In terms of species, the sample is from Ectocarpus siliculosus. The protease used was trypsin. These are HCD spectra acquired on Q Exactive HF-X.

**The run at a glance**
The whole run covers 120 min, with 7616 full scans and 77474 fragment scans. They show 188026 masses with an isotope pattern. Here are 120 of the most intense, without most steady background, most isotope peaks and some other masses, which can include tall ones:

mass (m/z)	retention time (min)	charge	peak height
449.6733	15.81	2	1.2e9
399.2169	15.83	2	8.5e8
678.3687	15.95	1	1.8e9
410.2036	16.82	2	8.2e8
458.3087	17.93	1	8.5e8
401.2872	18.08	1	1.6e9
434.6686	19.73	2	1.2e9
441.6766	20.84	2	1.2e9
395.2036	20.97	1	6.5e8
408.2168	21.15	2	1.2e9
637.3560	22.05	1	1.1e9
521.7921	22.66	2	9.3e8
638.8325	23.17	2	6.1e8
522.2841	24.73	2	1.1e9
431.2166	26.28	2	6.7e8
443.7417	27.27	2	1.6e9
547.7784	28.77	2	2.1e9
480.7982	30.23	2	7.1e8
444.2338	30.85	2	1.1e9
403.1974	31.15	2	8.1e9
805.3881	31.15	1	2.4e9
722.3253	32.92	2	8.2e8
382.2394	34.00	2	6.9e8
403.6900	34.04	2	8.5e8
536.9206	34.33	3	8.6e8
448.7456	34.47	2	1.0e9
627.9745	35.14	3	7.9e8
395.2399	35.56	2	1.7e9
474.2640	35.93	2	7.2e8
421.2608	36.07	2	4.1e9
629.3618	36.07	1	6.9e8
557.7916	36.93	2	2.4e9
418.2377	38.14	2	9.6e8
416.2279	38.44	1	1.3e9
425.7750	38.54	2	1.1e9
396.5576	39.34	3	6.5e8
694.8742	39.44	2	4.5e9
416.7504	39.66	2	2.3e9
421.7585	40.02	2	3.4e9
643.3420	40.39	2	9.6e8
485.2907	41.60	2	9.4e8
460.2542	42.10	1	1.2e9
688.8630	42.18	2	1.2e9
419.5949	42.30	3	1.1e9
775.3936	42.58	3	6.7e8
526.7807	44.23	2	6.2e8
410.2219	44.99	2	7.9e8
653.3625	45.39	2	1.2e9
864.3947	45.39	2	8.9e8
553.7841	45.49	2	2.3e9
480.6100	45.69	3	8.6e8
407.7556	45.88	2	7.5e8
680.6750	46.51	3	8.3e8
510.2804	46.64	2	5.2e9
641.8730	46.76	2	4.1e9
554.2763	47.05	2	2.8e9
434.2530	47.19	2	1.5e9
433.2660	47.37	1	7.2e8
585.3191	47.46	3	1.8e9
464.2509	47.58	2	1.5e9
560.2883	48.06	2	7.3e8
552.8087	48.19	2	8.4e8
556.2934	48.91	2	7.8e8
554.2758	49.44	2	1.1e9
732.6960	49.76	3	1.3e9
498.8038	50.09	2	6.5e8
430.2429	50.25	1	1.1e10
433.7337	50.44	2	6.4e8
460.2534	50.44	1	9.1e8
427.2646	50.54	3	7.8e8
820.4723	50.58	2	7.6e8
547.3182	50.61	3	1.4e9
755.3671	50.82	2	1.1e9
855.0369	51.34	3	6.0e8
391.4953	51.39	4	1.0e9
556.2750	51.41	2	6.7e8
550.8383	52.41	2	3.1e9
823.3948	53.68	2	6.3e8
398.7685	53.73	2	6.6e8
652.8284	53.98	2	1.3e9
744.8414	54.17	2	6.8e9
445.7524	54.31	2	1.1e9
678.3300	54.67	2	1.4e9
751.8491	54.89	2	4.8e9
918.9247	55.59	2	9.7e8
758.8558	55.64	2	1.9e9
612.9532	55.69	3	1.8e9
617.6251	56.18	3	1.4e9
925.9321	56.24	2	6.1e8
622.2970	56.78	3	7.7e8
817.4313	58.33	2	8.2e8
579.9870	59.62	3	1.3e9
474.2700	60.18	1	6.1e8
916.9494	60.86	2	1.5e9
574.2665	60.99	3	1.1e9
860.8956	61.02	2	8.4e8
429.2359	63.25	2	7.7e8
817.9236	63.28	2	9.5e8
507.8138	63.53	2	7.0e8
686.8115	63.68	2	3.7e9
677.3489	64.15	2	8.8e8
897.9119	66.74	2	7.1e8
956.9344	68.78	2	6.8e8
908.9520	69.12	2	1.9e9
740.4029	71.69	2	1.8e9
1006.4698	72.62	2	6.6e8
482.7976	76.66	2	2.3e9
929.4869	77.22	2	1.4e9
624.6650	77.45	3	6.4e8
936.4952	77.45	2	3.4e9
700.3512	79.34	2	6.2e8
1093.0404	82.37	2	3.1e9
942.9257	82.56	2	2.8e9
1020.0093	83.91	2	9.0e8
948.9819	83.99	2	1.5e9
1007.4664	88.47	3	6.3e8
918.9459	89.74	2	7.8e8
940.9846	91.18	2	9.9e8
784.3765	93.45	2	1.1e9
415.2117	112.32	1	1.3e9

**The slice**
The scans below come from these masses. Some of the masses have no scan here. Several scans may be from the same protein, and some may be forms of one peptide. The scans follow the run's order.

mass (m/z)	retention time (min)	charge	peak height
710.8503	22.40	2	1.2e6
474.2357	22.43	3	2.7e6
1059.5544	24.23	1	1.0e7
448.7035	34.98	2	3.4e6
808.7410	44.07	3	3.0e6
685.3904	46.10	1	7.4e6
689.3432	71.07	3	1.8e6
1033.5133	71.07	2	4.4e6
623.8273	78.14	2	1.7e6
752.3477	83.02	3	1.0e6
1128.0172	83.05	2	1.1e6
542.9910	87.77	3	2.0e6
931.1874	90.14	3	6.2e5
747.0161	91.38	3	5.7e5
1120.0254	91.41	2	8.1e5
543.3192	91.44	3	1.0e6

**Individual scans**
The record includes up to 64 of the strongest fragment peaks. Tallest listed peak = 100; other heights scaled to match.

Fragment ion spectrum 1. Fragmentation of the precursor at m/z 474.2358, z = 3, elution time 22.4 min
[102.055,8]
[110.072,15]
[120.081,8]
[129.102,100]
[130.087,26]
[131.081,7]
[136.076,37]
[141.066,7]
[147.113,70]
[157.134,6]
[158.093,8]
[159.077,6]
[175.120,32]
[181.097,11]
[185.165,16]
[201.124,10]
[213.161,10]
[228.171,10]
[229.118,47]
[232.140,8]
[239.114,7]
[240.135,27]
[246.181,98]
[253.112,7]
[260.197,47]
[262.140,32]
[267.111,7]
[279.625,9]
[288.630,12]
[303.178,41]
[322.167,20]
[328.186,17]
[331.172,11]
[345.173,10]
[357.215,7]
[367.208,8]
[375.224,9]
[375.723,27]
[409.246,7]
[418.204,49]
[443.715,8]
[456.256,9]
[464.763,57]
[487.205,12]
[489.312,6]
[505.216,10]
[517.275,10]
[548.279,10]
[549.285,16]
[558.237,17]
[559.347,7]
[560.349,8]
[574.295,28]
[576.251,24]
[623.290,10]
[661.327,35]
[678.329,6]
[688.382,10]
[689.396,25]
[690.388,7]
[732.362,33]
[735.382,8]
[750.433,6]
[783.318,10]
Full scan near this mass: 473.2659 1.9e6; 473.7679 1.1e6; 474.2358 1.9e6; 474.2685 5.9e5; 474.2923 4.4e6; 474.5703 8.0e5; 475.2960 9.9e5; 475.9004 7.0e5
Assignments: y4+ at 418.204, y3+ at 303.178, y7+ at 661.327, y8+ at 732.362, y1+ at 175.120, y6+ at 574.295, b5+ at 576.251, y7-H2O++ at 322.167, b5-H2O+ at 558.237, imm(H) at 110.072, b5++ at 288.630, b4-H2O+ at 487.205, y7++ at 331.172, y5+ at 517.275, b4+ at 505.216, b6++ at 345.173, b5-H2O++ at 279.625, a1+ at 102.055, y1-NH3+ at 158.093, y2+ at 232.140, b9-H2O++ at 443.715, a2+ at 239.114, b4++ at 253.112, b2+ at 267.111
Match: EHTHALASGVDAGR [very high]
Source protein: Pyruvate dehydrogenase (PDH, D8LEK3)

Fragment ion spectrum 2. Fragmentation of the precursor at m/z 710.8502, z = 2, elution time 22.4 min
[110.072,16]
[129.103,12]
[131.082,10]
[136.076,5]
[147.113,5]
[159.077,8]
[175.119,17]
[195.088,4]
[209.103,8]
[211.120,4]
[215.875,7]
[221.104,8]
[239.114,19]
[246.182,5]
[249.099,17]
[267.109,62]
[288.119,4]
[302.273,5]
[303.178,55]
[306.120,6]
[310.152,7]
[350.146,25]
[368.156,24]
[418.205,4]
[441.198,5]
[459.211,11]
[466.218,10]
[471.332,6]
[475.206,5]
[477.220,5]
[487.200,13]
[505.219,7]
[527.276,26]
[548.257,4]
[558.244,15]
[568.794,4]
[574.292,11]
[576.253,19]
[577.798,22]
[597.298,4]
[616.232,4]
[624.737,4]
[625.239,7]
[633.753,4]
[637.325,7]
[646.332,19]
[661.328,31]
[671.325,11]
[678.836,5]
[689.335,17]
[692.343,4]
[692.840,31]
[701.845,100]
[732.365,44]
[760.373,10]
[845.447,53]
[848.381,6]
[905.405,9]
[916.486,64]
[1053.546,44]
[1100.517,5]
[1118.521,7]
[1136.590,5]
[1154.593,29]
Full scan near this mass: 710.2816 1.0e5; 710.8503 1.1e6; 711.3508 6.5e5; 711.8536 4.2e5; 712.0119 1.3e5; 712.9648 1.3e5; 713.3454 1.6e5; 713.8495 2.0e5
Same neutral mass as scan 1, at another charge and at about the same time. The peaks in common include that scan's b4+, b5+, y1+, y3+, y4+, y6+, y7+ and y8+.
Assignments: prec-H2O++ at 701.845, y10+ at 916.486, b2+ at 267.109, y3+ at 303.178, y9+ at 845.447, y8+ at 732.365, y11+ at 1053.546, y7+ at 661.328, y12+ at 1154.593, y11++ at 527.276, b3-H2O+ at 350.146, b3+ at 368.156, y12++ at 577.798, y13++ at 646.332, a2+ at 239.114, b5+ at 576.253, b2-H2O+ at 249.099, y1+ at 175.119, b6+ at 689.335, imm(H) at 110.072, b5-H2O+ at 558.244, b4-H2O+ at 487.200, y6+ at 574.292, b6-H2O+ at 671.325, int. AS-CO at 131.082, b7+ at 760.373, int. AS at 159.077, int. HA at 209.103, b11+ at 1118.521, int. THA at 310.152, b4+ at 505.219, y13-H2O++ at 637.325, y12-H2O+ at 1136.590, a4+ at 477.220, b11-H2O+ at 1100.517, a5+ at 548.257, y12-H2O++ at 568.794, y4+ at 418.205
Match: EHTHALASGVDAGR [very high]
Source protein: Pyruvate dehydrogenase (PDH, D8LEK3)

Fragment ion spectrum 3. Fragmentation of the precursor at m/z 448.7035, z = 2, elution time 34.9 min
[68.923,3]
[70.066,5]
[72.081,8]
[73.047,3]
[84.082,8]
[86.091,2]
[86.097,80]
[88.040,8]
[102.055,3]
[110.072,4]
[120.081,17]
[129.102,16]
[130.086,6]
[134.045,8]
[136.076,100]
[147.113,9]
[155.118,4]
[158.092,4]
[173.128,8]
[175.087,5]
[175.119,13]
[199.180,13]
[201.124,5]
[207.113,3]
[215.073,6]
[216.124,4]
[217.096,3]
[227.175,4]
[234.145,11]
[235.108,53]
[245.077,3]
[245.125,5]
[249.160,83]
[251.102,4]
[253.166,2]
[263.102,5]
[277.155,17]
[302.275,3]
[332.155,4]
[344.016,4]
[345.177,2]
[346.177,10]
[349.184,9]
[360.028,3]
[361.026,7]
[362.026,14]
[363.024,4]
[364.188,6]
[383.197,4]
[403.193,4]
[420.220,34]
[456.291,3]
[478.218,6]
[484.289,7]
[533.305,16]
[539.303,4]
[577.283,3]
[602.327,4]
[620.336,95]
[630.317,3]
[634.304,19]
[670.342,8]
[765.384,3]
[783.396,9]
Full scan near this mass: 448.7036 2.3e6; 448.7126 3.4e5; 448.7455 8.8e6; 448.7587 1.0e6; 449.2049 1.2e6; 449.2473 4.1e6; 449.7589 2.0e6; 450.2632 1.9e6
Assignments: a2+ at 235.108, y6+ at 634.304, imm(F) at 120.081, y1-H2O+ at 129.102, y2+ at 234.145, y1+ at 147.113, imm(K-NH3) at 84.082, imm(V) at 72.081, a1+ at 88.040, y1-NH3+ at 130.086, y4+ at 478.218, b2+ at 263.102, y5+ at 577.283, imm(E) at 102.055, y3-H2O+ at 345.177
Match: DFGVDESK [very high]
Source protein: Pyruvate dehydrogenase (PDH, D8LEK3)
Likely also present: LYSIASSR, 2+, precursor 448.75. Ions: y1+ at 175.119, b2+ at 277.155, y3+ at 349.184, b3+ at 364.188, y4+ at 420.220, y5+ at 533.305, y6+ at 620.336, y7+ at 783.396

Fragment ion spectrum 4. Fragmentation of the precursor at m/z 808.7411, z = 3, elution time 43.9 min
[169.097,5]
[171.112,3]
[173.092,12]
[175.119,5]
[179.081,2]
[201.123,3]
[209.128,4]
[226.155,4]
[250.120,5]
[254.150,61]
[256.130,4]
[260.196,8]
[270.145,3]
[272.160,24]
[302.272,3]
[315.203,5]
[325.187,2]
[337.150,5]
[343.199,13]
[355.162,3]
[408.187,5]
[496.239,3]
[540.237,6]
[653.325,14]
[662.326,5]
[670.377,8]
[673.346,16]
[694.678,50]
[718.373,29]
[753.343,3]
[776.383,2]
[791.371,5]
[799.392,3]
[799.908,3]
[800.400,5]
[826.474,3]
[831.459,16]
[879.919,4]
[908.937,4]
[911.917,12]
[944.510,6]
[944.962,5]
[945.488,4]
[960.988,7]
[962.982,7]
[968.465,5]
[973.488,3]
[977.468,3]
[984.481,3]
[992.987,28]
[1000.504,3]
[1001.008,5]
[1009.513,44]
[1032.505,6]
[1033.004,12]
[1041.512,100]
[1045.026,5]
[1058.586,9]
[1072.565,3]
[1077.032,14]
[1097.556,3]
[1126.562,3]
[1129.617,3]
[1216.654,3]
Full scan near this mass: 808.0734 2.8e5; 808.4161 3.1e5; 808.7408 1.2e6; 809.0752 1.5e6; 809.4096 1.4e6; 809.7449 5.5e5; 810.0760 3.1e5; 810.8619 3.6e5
Assignments: y18++ at 1041.512, b3-H2O+ at 254.150, y18-CH4SO++ at 1009.513, y17++ at 992.987, b3+ at 272.160, y19++ at 1077.032, b4+ at 343.199, y18-NH3++ at 1033.004, b2+ at 173.092, y2+ at 260.196, y6+ at 670.377, y17-CH4SO++ at 960.988, y18-H2O++ at 1032.505, int. AP at 169.097, a4+ at 315.203, y19-CH4SO++ at 1045.026, y15++ at 908.937, int. PPATE at 496.239, y17-NH3++ at 984.481, y7+ at 826.474, y20++ at 1126.562, int. PAT at 270.145, int. VA at 171.112, int. TV at 201.123, b4-H2O+ at 325.187
Match: ATVAPPATEQEQEVM[+15.9949]RPPSEIK [high]
Source protein: Pyruvate dehydrogenase (PDH, D8LEK3)

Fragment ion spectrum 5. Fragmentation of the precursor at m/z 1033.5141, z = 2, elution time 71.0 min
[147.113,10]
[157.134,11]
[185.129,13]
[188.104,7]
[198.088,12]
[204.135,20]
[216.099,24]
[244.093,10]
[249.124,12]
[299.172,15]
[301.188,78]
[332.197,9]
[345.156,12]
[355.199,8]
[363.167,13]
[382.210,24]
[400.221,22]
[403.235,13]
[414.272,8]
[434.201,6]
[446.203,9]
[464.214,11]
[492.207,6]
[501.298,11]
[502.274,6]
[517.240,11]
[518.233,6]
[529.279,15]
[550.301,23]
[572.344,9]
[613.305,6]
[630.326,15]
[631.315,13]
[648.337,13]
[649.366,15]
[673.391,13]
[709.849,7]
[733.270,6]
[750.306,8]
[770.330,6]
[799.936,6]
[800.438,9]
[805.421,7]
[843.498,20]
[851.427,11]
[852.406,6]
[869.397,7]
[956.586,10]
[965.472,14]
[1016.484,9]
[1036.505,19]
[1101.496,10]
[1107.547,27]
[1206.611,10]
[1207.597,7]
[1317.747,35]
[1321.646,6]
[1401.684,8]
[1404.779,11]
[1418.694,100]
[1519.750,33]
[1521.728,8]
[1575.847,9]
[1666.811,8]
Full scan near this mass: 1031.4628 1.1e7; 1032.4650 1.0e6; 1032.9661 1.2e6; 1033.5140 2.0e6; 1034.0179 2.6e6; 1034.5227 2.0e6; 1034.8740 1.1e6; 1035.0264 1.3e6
Assignments: y14+ at 1418.694, y15+ at 1519.750, y11+ at 1107.547, int. NT at 216.099, b4-H2O+ at 382.210, y5+ at 550.301, b4+ at 400.221, y2+ at 204.135, y10+ at 1036.505, b5-H2O+ at 529.279, b6-H2O+ at 630.326, y6+ at 649.366, b3+ at 299.172, y9+ at 965.472, b6-NH3+ at 631.315, y4+ at 403.235, b2+ at 185.129, b6+ at 648.337, int. NTF at 363.167, int. TF at 249.124, int. NT-H2O at 198.088, int. NTF-H2O at 345.156, int. NTFT at 464.214, a2+ at 157.134, y8+ at 851.427, y12+ at 1206.611, y1+ at 147.113, y3+ at 332.197, y16+ at 1666.811, y14++ at 709.849, int. NT-CO at 188.104, y13+ at 1321.646
Match: AINTFTPDVAANSDVFAQGK [very high]
Source protein: Pyruvate dehydrogenase (PDH, D8LEK3)

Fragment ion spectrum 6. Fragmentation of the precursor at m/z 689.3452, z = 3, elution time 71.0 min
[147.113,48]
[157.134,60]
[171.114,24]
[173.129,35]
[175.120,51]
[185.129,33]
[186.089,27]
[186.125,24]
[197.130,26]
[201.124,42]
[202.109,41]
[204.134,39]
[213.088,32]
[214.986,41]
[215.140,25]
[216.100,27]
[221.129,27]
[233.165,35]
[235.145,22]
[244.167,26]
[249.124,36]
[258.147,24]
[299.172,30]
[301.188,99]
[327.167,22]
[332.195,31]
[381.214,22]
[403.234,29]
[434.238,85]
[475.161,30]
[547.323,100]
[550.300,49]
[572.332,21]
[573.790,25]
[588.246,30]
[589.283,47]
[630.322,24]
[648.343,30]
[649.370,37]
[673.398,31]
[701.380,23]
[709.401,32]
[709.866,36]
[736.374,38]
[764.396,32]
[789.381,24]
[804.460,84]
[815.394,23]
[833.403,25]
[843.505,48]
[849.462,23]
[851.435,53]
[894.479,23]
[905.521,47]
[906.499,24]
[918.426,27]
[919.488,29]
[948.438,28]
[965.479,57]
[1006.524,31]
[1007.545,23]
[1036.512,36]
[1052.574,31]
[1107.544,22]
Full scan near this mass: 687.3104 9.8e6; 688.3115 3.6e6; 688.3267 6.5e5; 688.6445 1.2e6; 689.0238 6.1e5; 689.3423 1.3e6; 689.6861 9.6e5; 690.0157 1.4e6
The same neutral mass as scan 5, in a different charge state and at about the same time. Shared peaks include that scan's y3+, y4+, y5+, y6+, y8+, y9+, y10+ and y11+.
Assignments: a2+ at 157.134, y9+ at 965.479, y8+ at 851.435, y5+ at 550.300, y1+ at 147.113, y2+ at 204.134, y6+ at 649.370, y10+ at 1036.512, b2+ at 185.129, y7+ at 764.396, y3+ at 332.195, b6+ at 648.343, b3+ at 299.172, y4+ at 403.234, y9-NH3+ at 948.438, b6-H2O+ at 630.322, y2-H2O+ at 186.125, y11+ at 1107.544
Match: AINTFTPDVAANSDVFAQGK [very high]
Source protein: Pyruvate dehydrogenase (PDH, D8LEK3)

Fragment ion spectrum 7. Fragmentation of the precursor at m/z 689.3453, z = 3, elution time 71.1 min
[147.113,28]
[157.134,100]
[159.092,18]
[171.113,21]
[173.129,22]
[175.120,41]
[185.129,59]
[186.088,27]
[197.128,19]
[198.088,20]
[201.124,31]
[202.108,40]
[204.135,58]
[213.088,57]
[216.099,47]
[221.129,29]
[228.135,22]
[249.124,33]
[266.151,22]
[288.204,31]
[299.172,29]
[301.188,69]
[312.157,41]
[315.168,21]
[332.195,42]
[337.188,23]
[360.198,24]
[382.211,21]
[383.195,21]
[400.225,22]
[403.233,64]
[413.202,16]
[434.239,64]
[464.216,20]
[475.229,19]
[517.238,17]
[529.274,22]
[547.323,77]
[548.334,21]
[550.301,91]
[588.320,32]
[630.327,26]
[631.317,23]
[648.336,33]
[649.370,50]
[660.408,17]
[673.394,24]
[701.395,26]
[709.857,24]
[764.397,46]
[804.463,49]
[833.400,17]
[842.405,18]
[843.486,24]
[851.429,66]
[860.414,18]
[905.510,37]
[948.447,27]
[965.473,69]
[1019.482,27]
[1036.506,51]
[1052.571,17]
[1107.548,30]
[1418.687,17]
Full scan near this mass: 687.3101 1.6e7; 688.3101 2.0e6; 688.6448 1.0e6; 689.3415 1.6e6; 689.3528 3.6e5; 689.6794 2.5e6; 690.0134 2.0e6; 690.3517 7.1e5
The same precursor as scan 6 and at about the same time. Shared peaks include that scan's y4+, y5+, y6+, y7+, y8+, y9+, y10+ and y11+.
Assignments: a2+ at 157.134, y5+ at 550.301, y9+ at 965.473, y8+ at 851.429, y4+ at 403.233, b2+ at 185.129, y2+ at 204.135, int. PD at 213.088, y10+ at 1036.506, y6+ at 649.370, int. NT at 216.099, y7+ at 764.397, y3+ at 332.195, int. PDV at 312.157, b6+ at 648.336, int. TF at 249.124, y11+ at 1107.548, int. TF-CO at 221.129, b3+ at 299.172, y1+ at 147.113, y9-NH3+ at 948.447, y10-NH3+ at 1019.482, int. AN at 186.088, b6-H2O+ at 630.327, y14++ at 709.857, b6-NH3+ at 631.317, b5-H2O+ at 529.274, b4+ at 400.225, int. IN at 228.135, b4-H2O+ at 382.211, y3-NH3+ at 315.168, int. VA at 171.113, b4-NH3+ at 383.195, int. NT-H2O at 198.088, int. NTFT at 464.216, b8-H2O+ at 842.405, b8+ at 860.414, y14+ at 1418.687, int. TPDV at 413.202
Match: AINTFTPDVAANSDVFAQGK [very high]
Source protein: Pyruvate dehydrogenase (PDH, D8LEK3)

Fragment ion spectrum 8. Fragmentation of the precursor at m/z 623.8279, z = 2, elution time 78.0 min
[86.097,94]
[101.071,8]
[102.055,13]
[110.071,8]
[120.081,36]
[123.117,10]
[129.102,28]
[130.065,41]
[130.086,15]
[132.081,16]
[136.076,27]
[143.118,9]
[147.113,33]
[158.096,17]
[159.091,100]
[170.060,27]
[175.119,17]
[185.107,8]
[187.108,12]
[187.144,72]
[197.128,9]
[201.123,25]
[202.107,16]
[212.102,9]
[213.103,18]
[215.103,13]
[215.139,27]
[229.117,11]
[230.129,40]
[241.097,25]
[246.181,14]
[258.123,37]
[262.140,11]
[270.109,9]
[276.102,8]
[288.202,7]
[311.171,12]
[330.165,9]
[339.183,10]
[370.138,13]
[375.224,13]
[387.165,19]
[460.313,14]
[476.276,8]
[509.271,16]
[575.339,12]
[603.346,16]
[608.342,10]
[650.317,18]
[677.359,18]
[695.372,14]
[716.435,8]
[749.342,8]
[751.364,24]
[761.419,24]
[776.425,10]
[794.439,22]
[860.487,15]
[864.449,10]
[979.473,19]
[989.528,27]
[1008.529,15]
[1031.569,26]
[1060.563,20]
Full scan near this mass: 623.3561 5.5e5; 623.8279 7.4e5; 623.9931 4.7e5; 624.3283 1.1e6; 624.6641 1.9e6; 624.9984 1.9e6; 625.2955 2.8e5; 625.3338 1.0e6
Assignments: imm(W) at 159.091, imm(L/I) at 86.097, a2+ at 230.129, b2+ at 258.123, y1+ at 147.113, y1-H2O+ at 129.102, y8+ at 989.528, y6+ at 761.419, y9+ at 1060.563, b3+ at 387.165, y7+ at 860.487, y1-NH3+ at 130.086, y4+ at 460.313, y2+ at 246.181, imm(E) at 102.055, y5+ at 575.339, int. DTL at 330.165
Match: WAEVWDTLVK [very high]
Source protein: Pyruvate dehydrogenase (PDH, D8LEK3)

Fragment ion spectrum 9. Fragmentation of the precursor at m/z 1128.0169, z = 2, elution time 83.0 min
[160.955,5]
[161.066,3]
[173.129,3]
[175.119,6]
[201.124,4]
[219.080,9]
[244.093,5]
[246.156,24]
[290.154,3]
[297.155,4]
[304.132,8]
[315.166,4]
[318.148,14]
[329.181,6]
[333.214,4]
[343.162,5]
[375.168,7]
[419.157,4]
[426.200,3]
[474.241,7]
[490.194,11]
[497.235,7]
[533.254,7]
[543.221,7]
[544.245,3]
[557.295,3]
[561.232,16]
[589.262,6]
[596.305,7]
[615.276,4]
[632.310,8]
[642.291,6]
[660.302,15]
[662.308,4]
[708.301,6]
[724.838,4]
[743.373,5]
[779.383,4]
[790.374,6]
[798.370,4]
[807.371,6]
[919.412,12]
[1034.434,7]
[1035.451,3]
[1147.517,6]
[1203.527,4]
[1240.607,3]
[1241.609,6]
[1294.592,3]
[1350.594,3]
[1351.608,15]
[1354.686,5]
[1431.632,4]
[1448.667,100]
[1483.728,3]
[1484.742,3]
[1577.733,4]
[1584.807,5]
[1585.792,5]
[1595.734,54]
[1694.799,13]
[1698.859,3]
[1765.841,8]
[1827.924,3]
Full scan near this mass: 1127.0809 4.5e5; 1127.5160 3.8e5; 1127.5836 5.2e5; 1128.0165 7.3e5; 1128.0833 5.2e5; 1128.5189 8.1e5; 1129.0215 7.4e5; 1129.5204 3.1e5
Assignments: y13+ at 1448.667, y14+ at 1595.734, y2+ at 246.156, b6+ at 561.232, b7+ at 660.302, y12+ at 1351.608, int. VM[+15.9949]A at 318.148, y15+ at 1694.799, y8+ at 919.412, b5+ at 490.194, int. M[+15.9949]A at 219.080, a7+ at 632.310, y16+ at 1765.841, int. GVM[+15.9949] at 304.132, b7-CH4SO+ at 596.305, y9+ at 1034.434, b6-CH4SO+ at 497.235, int. GVM[+15.9949]A at 375.168, b6-H2O+ at 543.221, y10+ at 1147.517, b7-H2O+ at 642.291, y7+ at 790.374, y1+ at 175.119, b8+ at 807.371, b8-CH4SO+ at 743.373, b4+ at 343.162, b3+ at 244.093, a4+ at 315.166, y13++ at 724.838, y14++ at 798.370, y6+ at 662.308, y13-NH3+ at 1431.632, y14-H2O+ at 1577.733, int. DGVM[+15.9949] at 419.157, y11+ at 1294.592, b5-CH4SO+ at 426.200
Match: ADGVM[+15.9949]AVFPGFLDEQETADAR [very high]
Source protein: Uncharacterized protein (Esi_0040_0051, D7G0C4)
Likely also present: SLQVELTELSTEQADYISVK, 2+, precursor 1127.08. Ions: b2+ at 201.124, b3+ at 329.181, y3+ at 333.214, b5+ at 557.295, y11+ at 1240.607

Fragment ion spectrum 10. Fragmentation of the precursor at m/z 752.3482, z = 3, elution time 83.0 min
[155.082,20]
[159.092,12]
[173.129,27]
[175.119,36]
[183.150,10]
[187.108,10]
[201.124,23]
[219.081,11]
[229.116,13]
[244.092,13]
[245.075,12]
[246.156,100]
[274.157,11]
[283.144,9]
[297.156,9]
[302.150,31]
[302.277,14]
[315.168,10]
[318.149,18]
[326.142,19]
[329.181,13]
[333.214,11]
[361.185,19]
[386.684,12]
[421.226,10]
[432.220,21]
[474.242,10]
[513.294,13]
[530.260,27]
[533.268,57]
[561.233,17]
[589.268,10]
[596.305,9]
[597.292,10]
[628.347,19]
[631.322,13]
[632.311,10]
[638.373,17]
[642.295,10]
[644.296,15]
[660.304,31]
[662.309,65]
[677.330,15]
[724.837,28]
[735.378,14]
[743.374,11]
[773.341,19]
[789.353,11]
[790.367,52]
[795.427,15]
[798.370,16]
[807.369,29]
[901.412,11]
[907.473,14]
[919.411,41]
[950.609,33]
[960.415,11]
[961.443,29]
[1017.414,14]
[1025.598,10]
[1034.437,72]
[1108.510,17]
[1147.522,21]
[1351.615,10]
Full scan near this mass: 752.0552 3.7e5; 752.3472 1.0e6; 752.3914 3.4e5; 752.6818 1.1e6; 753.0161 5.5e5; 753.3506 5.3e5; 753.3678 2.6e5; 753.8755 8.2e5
Same neutral mass as scan 9, in a different charge state and at about the same time. Shared peaks include scan 9's y6+, y7+, y8+, y9+, y10+, y12+, y13++ and y14++.
Assignments: y2+ at 246.156, y9+ at 1034.437, y6+ at 662.309, y5+ at 533.268, y7+ at 790.367, y8+ at 919.411, y1+ at 175.119, b7+ at 660.304, int. FPG at 302.150, b10+ at 961.443, b8+ at 807.369, y13++ at 724.837, int. PGFLD at 530.260, y10+ at 1147.522, y4+ at 432.220, int. PG at 155.082, y7-NH3+ at 773.341, y3+ at 361.185, int. VM[+15.9949]A at 318.149, b11+ at 1108.510, b6+ at 561.233, y14++ at 798.370, y6-H2O+ at 644.296, y9-NH3+ at 1017.414, b3+ at 244.092, int. DE at 245.075, y7-H2O++ at 386.684, int. M[+15.9949]A at 219.081, b8-H2O+ at 789.353, b8-CH4SO+ at 743.374, a7+ at 632.311, b7-H2O+ at 642.295, y12+ at 1351.615, b7-CH4SO+ at 596.305
Match: ADGVM[+15.9949]AVFPGFLDEQETADAR [very high]
Source protein: Uncharacterized protein (Esi_0040_0051, D7G0C4)

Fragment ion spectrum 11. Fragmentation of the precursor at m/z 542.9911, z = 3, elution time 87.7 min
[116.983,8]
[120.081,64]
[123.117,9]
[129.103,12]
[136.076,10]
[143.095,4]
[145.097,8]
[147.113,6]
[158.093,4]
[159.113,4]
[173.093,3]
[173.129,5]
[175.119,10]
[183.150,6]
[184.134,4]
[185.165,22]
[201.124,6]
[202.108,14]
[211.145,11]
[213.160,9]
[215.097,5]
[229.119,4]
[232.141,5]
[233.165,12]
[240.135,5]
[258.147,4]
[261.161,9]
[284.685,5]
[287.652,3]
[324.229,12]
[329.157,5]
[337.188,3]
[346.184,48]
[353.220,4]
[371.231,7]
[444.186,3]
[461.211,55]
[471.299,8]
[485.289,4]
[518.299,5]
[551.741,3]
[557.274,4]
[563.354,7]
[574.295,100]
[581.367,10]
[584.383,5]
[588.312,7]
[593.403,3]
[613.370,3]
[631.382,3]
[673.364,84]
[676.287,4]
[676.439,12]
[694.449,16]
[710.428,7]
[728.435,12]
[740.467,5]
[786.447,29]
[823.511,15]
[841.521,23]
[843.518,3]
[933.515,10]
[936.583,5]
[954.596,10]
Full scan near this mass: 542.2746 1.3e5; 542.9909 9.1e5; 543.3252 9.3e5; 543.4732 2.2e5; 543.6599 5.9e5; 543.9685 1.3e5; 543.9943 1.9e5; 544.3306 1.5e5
Assignments: y5+ at 574.295, y6+ at 673.364, imm(F) at 120.081, y4+ at 461.211, y3+ at 346.184, y7+ at 786.447, b7+ at 841.521, int. LV-CO at 185.165, b6+ at 694.449, b7-H2O+ at 823.511, int. LF-CO at 233.165, b6-H2O+ at 676.439, int. LPL at 324.229, int. LP at 211.145, y8+ at 933.515, b8+ at 954.596, b5+ at 581.367, y1+ at 175.119, int. LF at 261.161, int. LV at 213.160, int. PLLF at 471.299, b3+ at 371.231, b5-H2O+ at 563.354, int. ID-CO at 201.124, int. LP-CO at 183.150, b2-H2O+ at 240.135, int. PLLFL at 584.383, y13-H2O++ at 740.467, y2+ at 232.141, b8-H2O+ at 936.583, y3-NH3+ at 329.157, y5-NH3+ at 557.274, b3-H2O+ at 353.220, y1-NH3+ at 158.093, b2+ at 258.147, int. ID at 229.119, y4-NH3+ at 444.186, y6++ at 337.188, y5++ at 287.652
Match: EKLPLLFLVIDNGR [very high]
Source protein: Pyruvate dehydrogenase (PDH, D8LEK3)

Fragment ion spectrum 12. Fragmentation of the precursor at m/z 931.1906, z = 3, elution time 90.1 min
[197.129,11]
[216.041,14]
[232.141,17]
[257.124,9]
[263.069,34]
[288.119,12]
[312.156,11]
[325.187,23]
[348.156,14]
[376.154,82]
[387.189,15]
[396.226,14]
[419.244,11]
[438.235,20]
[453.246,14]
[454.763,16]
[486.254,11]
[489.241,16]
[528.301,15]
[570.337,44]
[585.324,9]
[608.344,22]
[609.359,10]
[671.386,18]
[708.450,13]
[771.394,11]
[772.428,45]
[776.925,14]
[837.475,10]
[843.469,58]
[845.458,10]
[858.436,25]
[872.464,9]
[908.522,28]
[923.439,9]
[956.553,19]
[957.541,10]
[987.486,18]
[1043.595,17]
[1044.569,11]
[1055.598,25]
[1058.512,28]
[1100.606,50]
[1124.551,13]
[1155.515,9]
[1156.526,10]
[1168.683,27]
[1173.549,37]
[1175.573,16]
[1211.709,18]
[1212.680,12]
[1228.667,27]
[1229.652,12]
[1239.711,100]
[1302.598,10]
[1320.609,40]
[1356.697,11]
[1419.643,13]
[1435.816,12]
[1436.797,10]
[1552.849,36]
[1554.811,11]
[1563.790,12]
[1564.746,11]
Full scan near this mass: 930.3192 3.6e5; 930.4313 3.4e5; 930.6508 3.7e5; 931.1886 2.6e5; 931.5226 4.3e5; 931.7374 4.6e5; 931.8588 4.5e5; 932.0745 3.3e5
Assignments: b11+ at 1239.711, y9+ at 843.469, y12+ at 1100.606, y8+ at 772.428, y6+ at 570.337, y16+ at 1552.849, b8+ at 908.522, b10+ at 1168.683, y13+ at 1228.667, b9+ at 1055.598, int. PVQ at 325.187, y10+ at 956.553, y7+ at 671.386, a11+ at 1211.709, y2+ at 232.141, y11+ at 1043.595, b8++ at 454.763, b9++ at 528.301, y16++ at 776.925, int. PVQQ at 453.246, int. EAF at 348.156, int. APVQ at 396.226, b6+ at 708.450, b13+ at 1435.816, b7++ at 419.244, int. PV at 197.129, b7+ at 837.475, int. QQ at 257.124
Match: REPLLVEAFLAPVQQGSLATTPAAVGR [very high]
Source protein: Uncharacterized protein (CDPK:2, D7G458)

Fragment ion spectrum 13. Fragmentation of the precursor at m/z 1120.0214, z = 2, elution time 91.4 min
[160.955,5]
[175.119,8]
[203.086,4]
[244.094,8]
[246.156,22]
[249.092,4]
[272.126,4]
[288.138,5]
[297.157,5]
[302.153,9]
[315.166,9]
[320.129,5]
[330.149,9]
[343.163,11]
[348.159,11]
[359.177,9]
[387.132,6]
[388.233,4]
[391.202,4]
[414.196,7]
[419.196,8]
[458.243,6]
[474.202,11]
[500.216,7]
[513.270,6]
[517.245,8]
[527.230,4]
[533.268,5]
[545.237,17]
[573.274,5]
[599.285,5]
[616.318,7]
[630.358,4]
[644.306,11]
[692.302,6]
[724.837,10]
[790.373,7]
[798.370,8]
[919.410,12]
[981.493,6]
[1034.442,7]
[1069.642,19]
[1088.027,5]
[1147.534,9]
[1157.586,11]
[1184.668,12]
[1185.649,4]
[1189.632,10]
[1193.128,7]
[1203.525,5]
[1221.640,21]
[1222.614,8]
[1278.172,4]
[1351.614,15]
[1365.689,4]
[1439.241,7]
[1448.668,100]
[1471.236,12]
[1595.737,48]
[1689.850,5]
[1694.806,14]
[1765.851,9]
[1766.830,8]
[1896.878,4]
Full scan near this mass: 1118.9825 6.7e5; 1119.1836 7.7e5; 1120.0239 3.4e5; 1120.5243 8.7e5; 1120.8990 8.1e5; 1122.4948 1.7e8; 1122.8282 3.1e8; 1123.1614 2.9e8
Against scan 9, this peptide measures about 15.99 Da lighter. Shared peaks include that scan's y10+, y12+, y13+, y13++, y14+, y14++, y15+ and y16+. Moved by the same mass: that scan's b5+ to 474.202, b6+ to 545.237, b7+ to 644.306.
Assignments: y13+ at 1448.668, y14+ at 1595.737, y2+ at 246.156, b6+ at 545.237, y12+ at 1351.614, y15+ at 1694.806, y8+ at 919.410, b5+ at 474.202, b4+ at 343.163, b7+ at 644.306, y13++ at 724.837, int. GVMA at 359.177, y10+ at 1147.534, y16+ at 1765.851, int. VMA at 302.153, a4+ at 315.166, a6+ at 517.245, y1+ at 175.119, y14++ at 798.370, b3+ at 244.094, y9+ at 1034.442, a7+ at 616.318, y7+ at 790.373, int. GVM at 288.138, y5+ at 533.268, b6-H2O+ at 527.230, int. MA at 203.086, y17+ at 1896.878, int. DGV at 272.126
Match: ADGVMAVFPGFLDEQETADAR [very high]
Source protein: Uncharacterized protein (Esi_0040_0051, D7G0C4)

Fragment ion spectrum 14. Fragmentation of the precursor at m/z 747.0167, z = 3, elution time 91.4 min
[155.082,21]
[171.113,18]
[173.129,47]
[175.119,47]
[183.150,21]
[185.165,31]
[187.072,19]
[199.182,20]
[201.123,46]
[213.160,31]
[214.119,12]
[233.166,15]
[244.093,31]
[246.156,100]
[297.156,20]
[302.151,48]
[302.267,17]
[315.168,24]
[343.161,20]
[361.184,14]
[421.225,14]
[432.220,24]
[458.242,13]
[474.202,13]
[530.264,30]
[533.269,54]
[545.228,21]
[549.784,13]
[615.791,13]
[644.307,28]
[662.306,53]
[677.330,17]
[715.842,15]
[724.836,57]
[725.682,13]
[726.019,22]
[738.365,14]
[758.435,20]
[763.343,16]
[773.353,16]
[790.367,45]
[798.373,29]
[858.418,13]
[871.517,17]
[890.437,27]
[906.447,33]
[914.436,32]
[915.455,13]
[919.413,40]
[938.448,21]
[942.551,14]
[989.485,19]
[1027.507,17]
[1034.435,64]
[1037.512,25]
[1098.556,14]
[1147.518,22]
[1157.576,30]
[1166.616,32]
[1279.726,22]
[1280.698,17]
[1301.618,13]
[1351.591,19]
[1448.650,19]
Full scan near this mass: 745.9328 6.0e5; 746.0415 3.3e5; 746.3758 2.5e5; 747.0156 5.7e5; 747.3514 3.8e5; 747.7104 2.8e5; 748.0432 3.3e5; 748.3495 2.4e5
The same neutral mass as scan 13, at another charge and at about the same time. Recurring here: that scan's y5+, y7+, y8+, y9+, y10+, y13+, y13++ and y14++.
Assignments: y2+ at 246.156, y9+ at 1034.435, y13++ at 724.836, y5+ at 533.269, y6+ at 662.306, int. VMA at 302.151, y1+ at 175.119, y7+ at 790.367, y8+ at 919.413, b3+ at 244.093, int. PGFLD at 530.264, y14++ at 798.373, b7+ at 644.307, a4+ at 315.168, y4+ at 432.220, y10+ at 1147.518, int. PG at 155.082, b4+ at 343.161, y13+ at 1448.650, b2+ at 187.072, int. AV at 171.113, y3+ at 361.184, b5+ at 474.202
Match: ADGVMAVFPGFLDEQETADAR [very high]
Source protein: Uncharacterized protein (Esi_0040_0051, D7G0C4)

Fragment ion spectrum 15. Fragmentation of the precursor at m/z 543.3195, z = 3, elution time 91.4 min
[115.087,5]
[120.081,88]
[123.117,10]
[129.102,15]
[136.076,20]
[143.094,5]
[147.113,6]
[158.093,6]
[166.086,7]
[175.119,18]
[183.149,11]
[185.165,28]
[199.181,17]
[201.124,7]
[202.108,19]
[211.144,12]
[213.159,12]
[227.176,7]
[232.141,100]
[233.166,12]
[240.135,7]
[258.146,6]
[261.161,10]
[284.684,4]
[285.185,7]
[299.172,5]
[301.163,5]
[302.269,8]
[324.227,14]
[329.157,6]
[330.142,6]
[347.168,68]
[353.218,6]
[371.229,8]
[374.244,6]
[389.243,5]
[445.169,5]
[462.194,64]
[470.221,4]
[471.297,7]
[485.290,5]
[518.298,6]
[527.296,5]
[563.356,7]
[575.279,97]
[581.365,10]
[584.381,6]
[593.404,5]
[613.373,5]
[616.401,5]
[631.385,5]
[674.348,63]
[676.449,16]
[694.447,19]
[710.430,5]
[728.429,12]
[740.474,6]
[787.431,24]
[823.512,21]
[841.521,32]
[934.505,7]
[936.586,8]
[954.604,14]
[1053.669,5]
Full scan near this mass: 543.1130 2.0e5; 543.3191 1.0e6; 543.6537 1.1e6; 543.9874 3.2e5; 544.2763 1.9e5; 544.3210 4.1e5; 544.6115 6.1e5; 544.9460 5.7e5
Compared with scan 11, this peptide measures about 0.99 Da heavier. The peaks in common include that scan's b2+, b3+, b5+, b6+, b7+, b8+, y1+ and y2+. Shifted by that mass: that scan's y3+ to 347.168, y4+ to 462.194, y5+ to 575.279, y6+ to 674.348, y7+ to 787.431.
Assignments: y2+ at 232.141, y5+ at 575.279, imm(F) at 120.081, y3+ at 347.168, y4+ at 462.194, y6+ at 674.348, b7+ at 841.521, int. LV-CO at 185.165, y7+ at 787.431, b7-H2O+ at 823.512, b6+ at 694.447, y1+ at 175.119, int. LL-CO at 199.181, b8+ at 954.604, int. LPL at 324.227, int. LF-CO at 233.166, int. LV at 213.159, int. LP at 211.144, int. LP-CO at 183.149, b5+ at 581.365, int. LF at 261.161, b8-H2O+ at 936.586, b3+ at 371.229, b2-H2O+ at 240.135, y8+ at 934.505, b5-H2O+ at 563.356, int. LL at 227.176, int. PLLF at 471.297, int. PLLFL at 584.381, y3-H2O+ at 329.157, int. LLF at 374.244, y1-NH3+ at 158.093, y3-NH3+ at 330.142, b2+ at 258.146, b3-H2O+ at 353.218, y4-NH3+ at 445.169, b9+ at 1053.669
Match: EKLPLLFLVIDN[+0.9840]GR [very high]
Source protein: Pyruvate dehydrogenase (PDH, D8LEK3)

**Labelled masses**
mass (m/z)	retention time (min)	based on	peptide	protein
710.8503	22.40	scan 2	EHTHALASGVDAGR	PDH
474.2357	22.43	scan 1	EHTHALASGVDAGR	PDH
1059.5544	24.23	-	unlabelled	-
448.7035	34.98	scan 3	DFGVDESK	PDH
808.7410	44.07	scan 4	ATVAPPATEQEQEVM[+15.9949]RPPSEIK	PDH
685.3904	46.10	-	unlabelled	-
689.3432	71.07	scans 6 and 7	AINTFTPDVAANSDVFAQGK	PDH
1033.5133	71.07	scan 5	AINTFTPDVAANSDVFAQGK	PDH
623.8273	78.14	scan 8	WAEVWDTLVK	PDH
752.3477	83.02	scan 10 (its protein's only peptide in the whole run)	ADGVM[+15.9949]AVFPGFLDEQETADAR	Uncharacterized protein (D7G0C4) (rests on one peptide)
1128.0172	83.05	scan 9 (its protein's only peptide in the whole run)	ADGVM[+15.9949]AVFPGFLDEQETADAR	Uncharacterized protein (D7G0C4) (rests on one peptide)
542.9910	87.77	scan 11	EKLPLLFLVIDNGR	PDH
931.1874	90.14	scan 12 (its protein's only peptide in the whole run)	REPLLVEAFLAPVQQGSLATTPAAVGR	CDPK:2 (rests on one peptide)
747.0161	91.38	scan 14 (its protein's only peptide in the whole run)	ADGVMAVFPGFLDEQETADAR	Uncharacterized protein (D7G0C4) (rests on one peptide)
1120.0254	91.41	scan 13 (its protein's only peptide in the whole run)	ADGVMAVFPGFLDEQETADAR	Uncharacterized protein (D7G0C4) (rests on one peptide)
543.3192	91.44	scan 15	EKLPLLFLVIDN[+0.9840]GR	PDH

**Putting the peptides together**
- Scans 1, 2, 3, 4, 5, 6, 7, 8, 11 and 15: 6 peptides of Pyruvate dehydrogenase (PDH, D8LEK3). These scans cover residues 57-96, 167-180 and 272-305 of its 806 residues.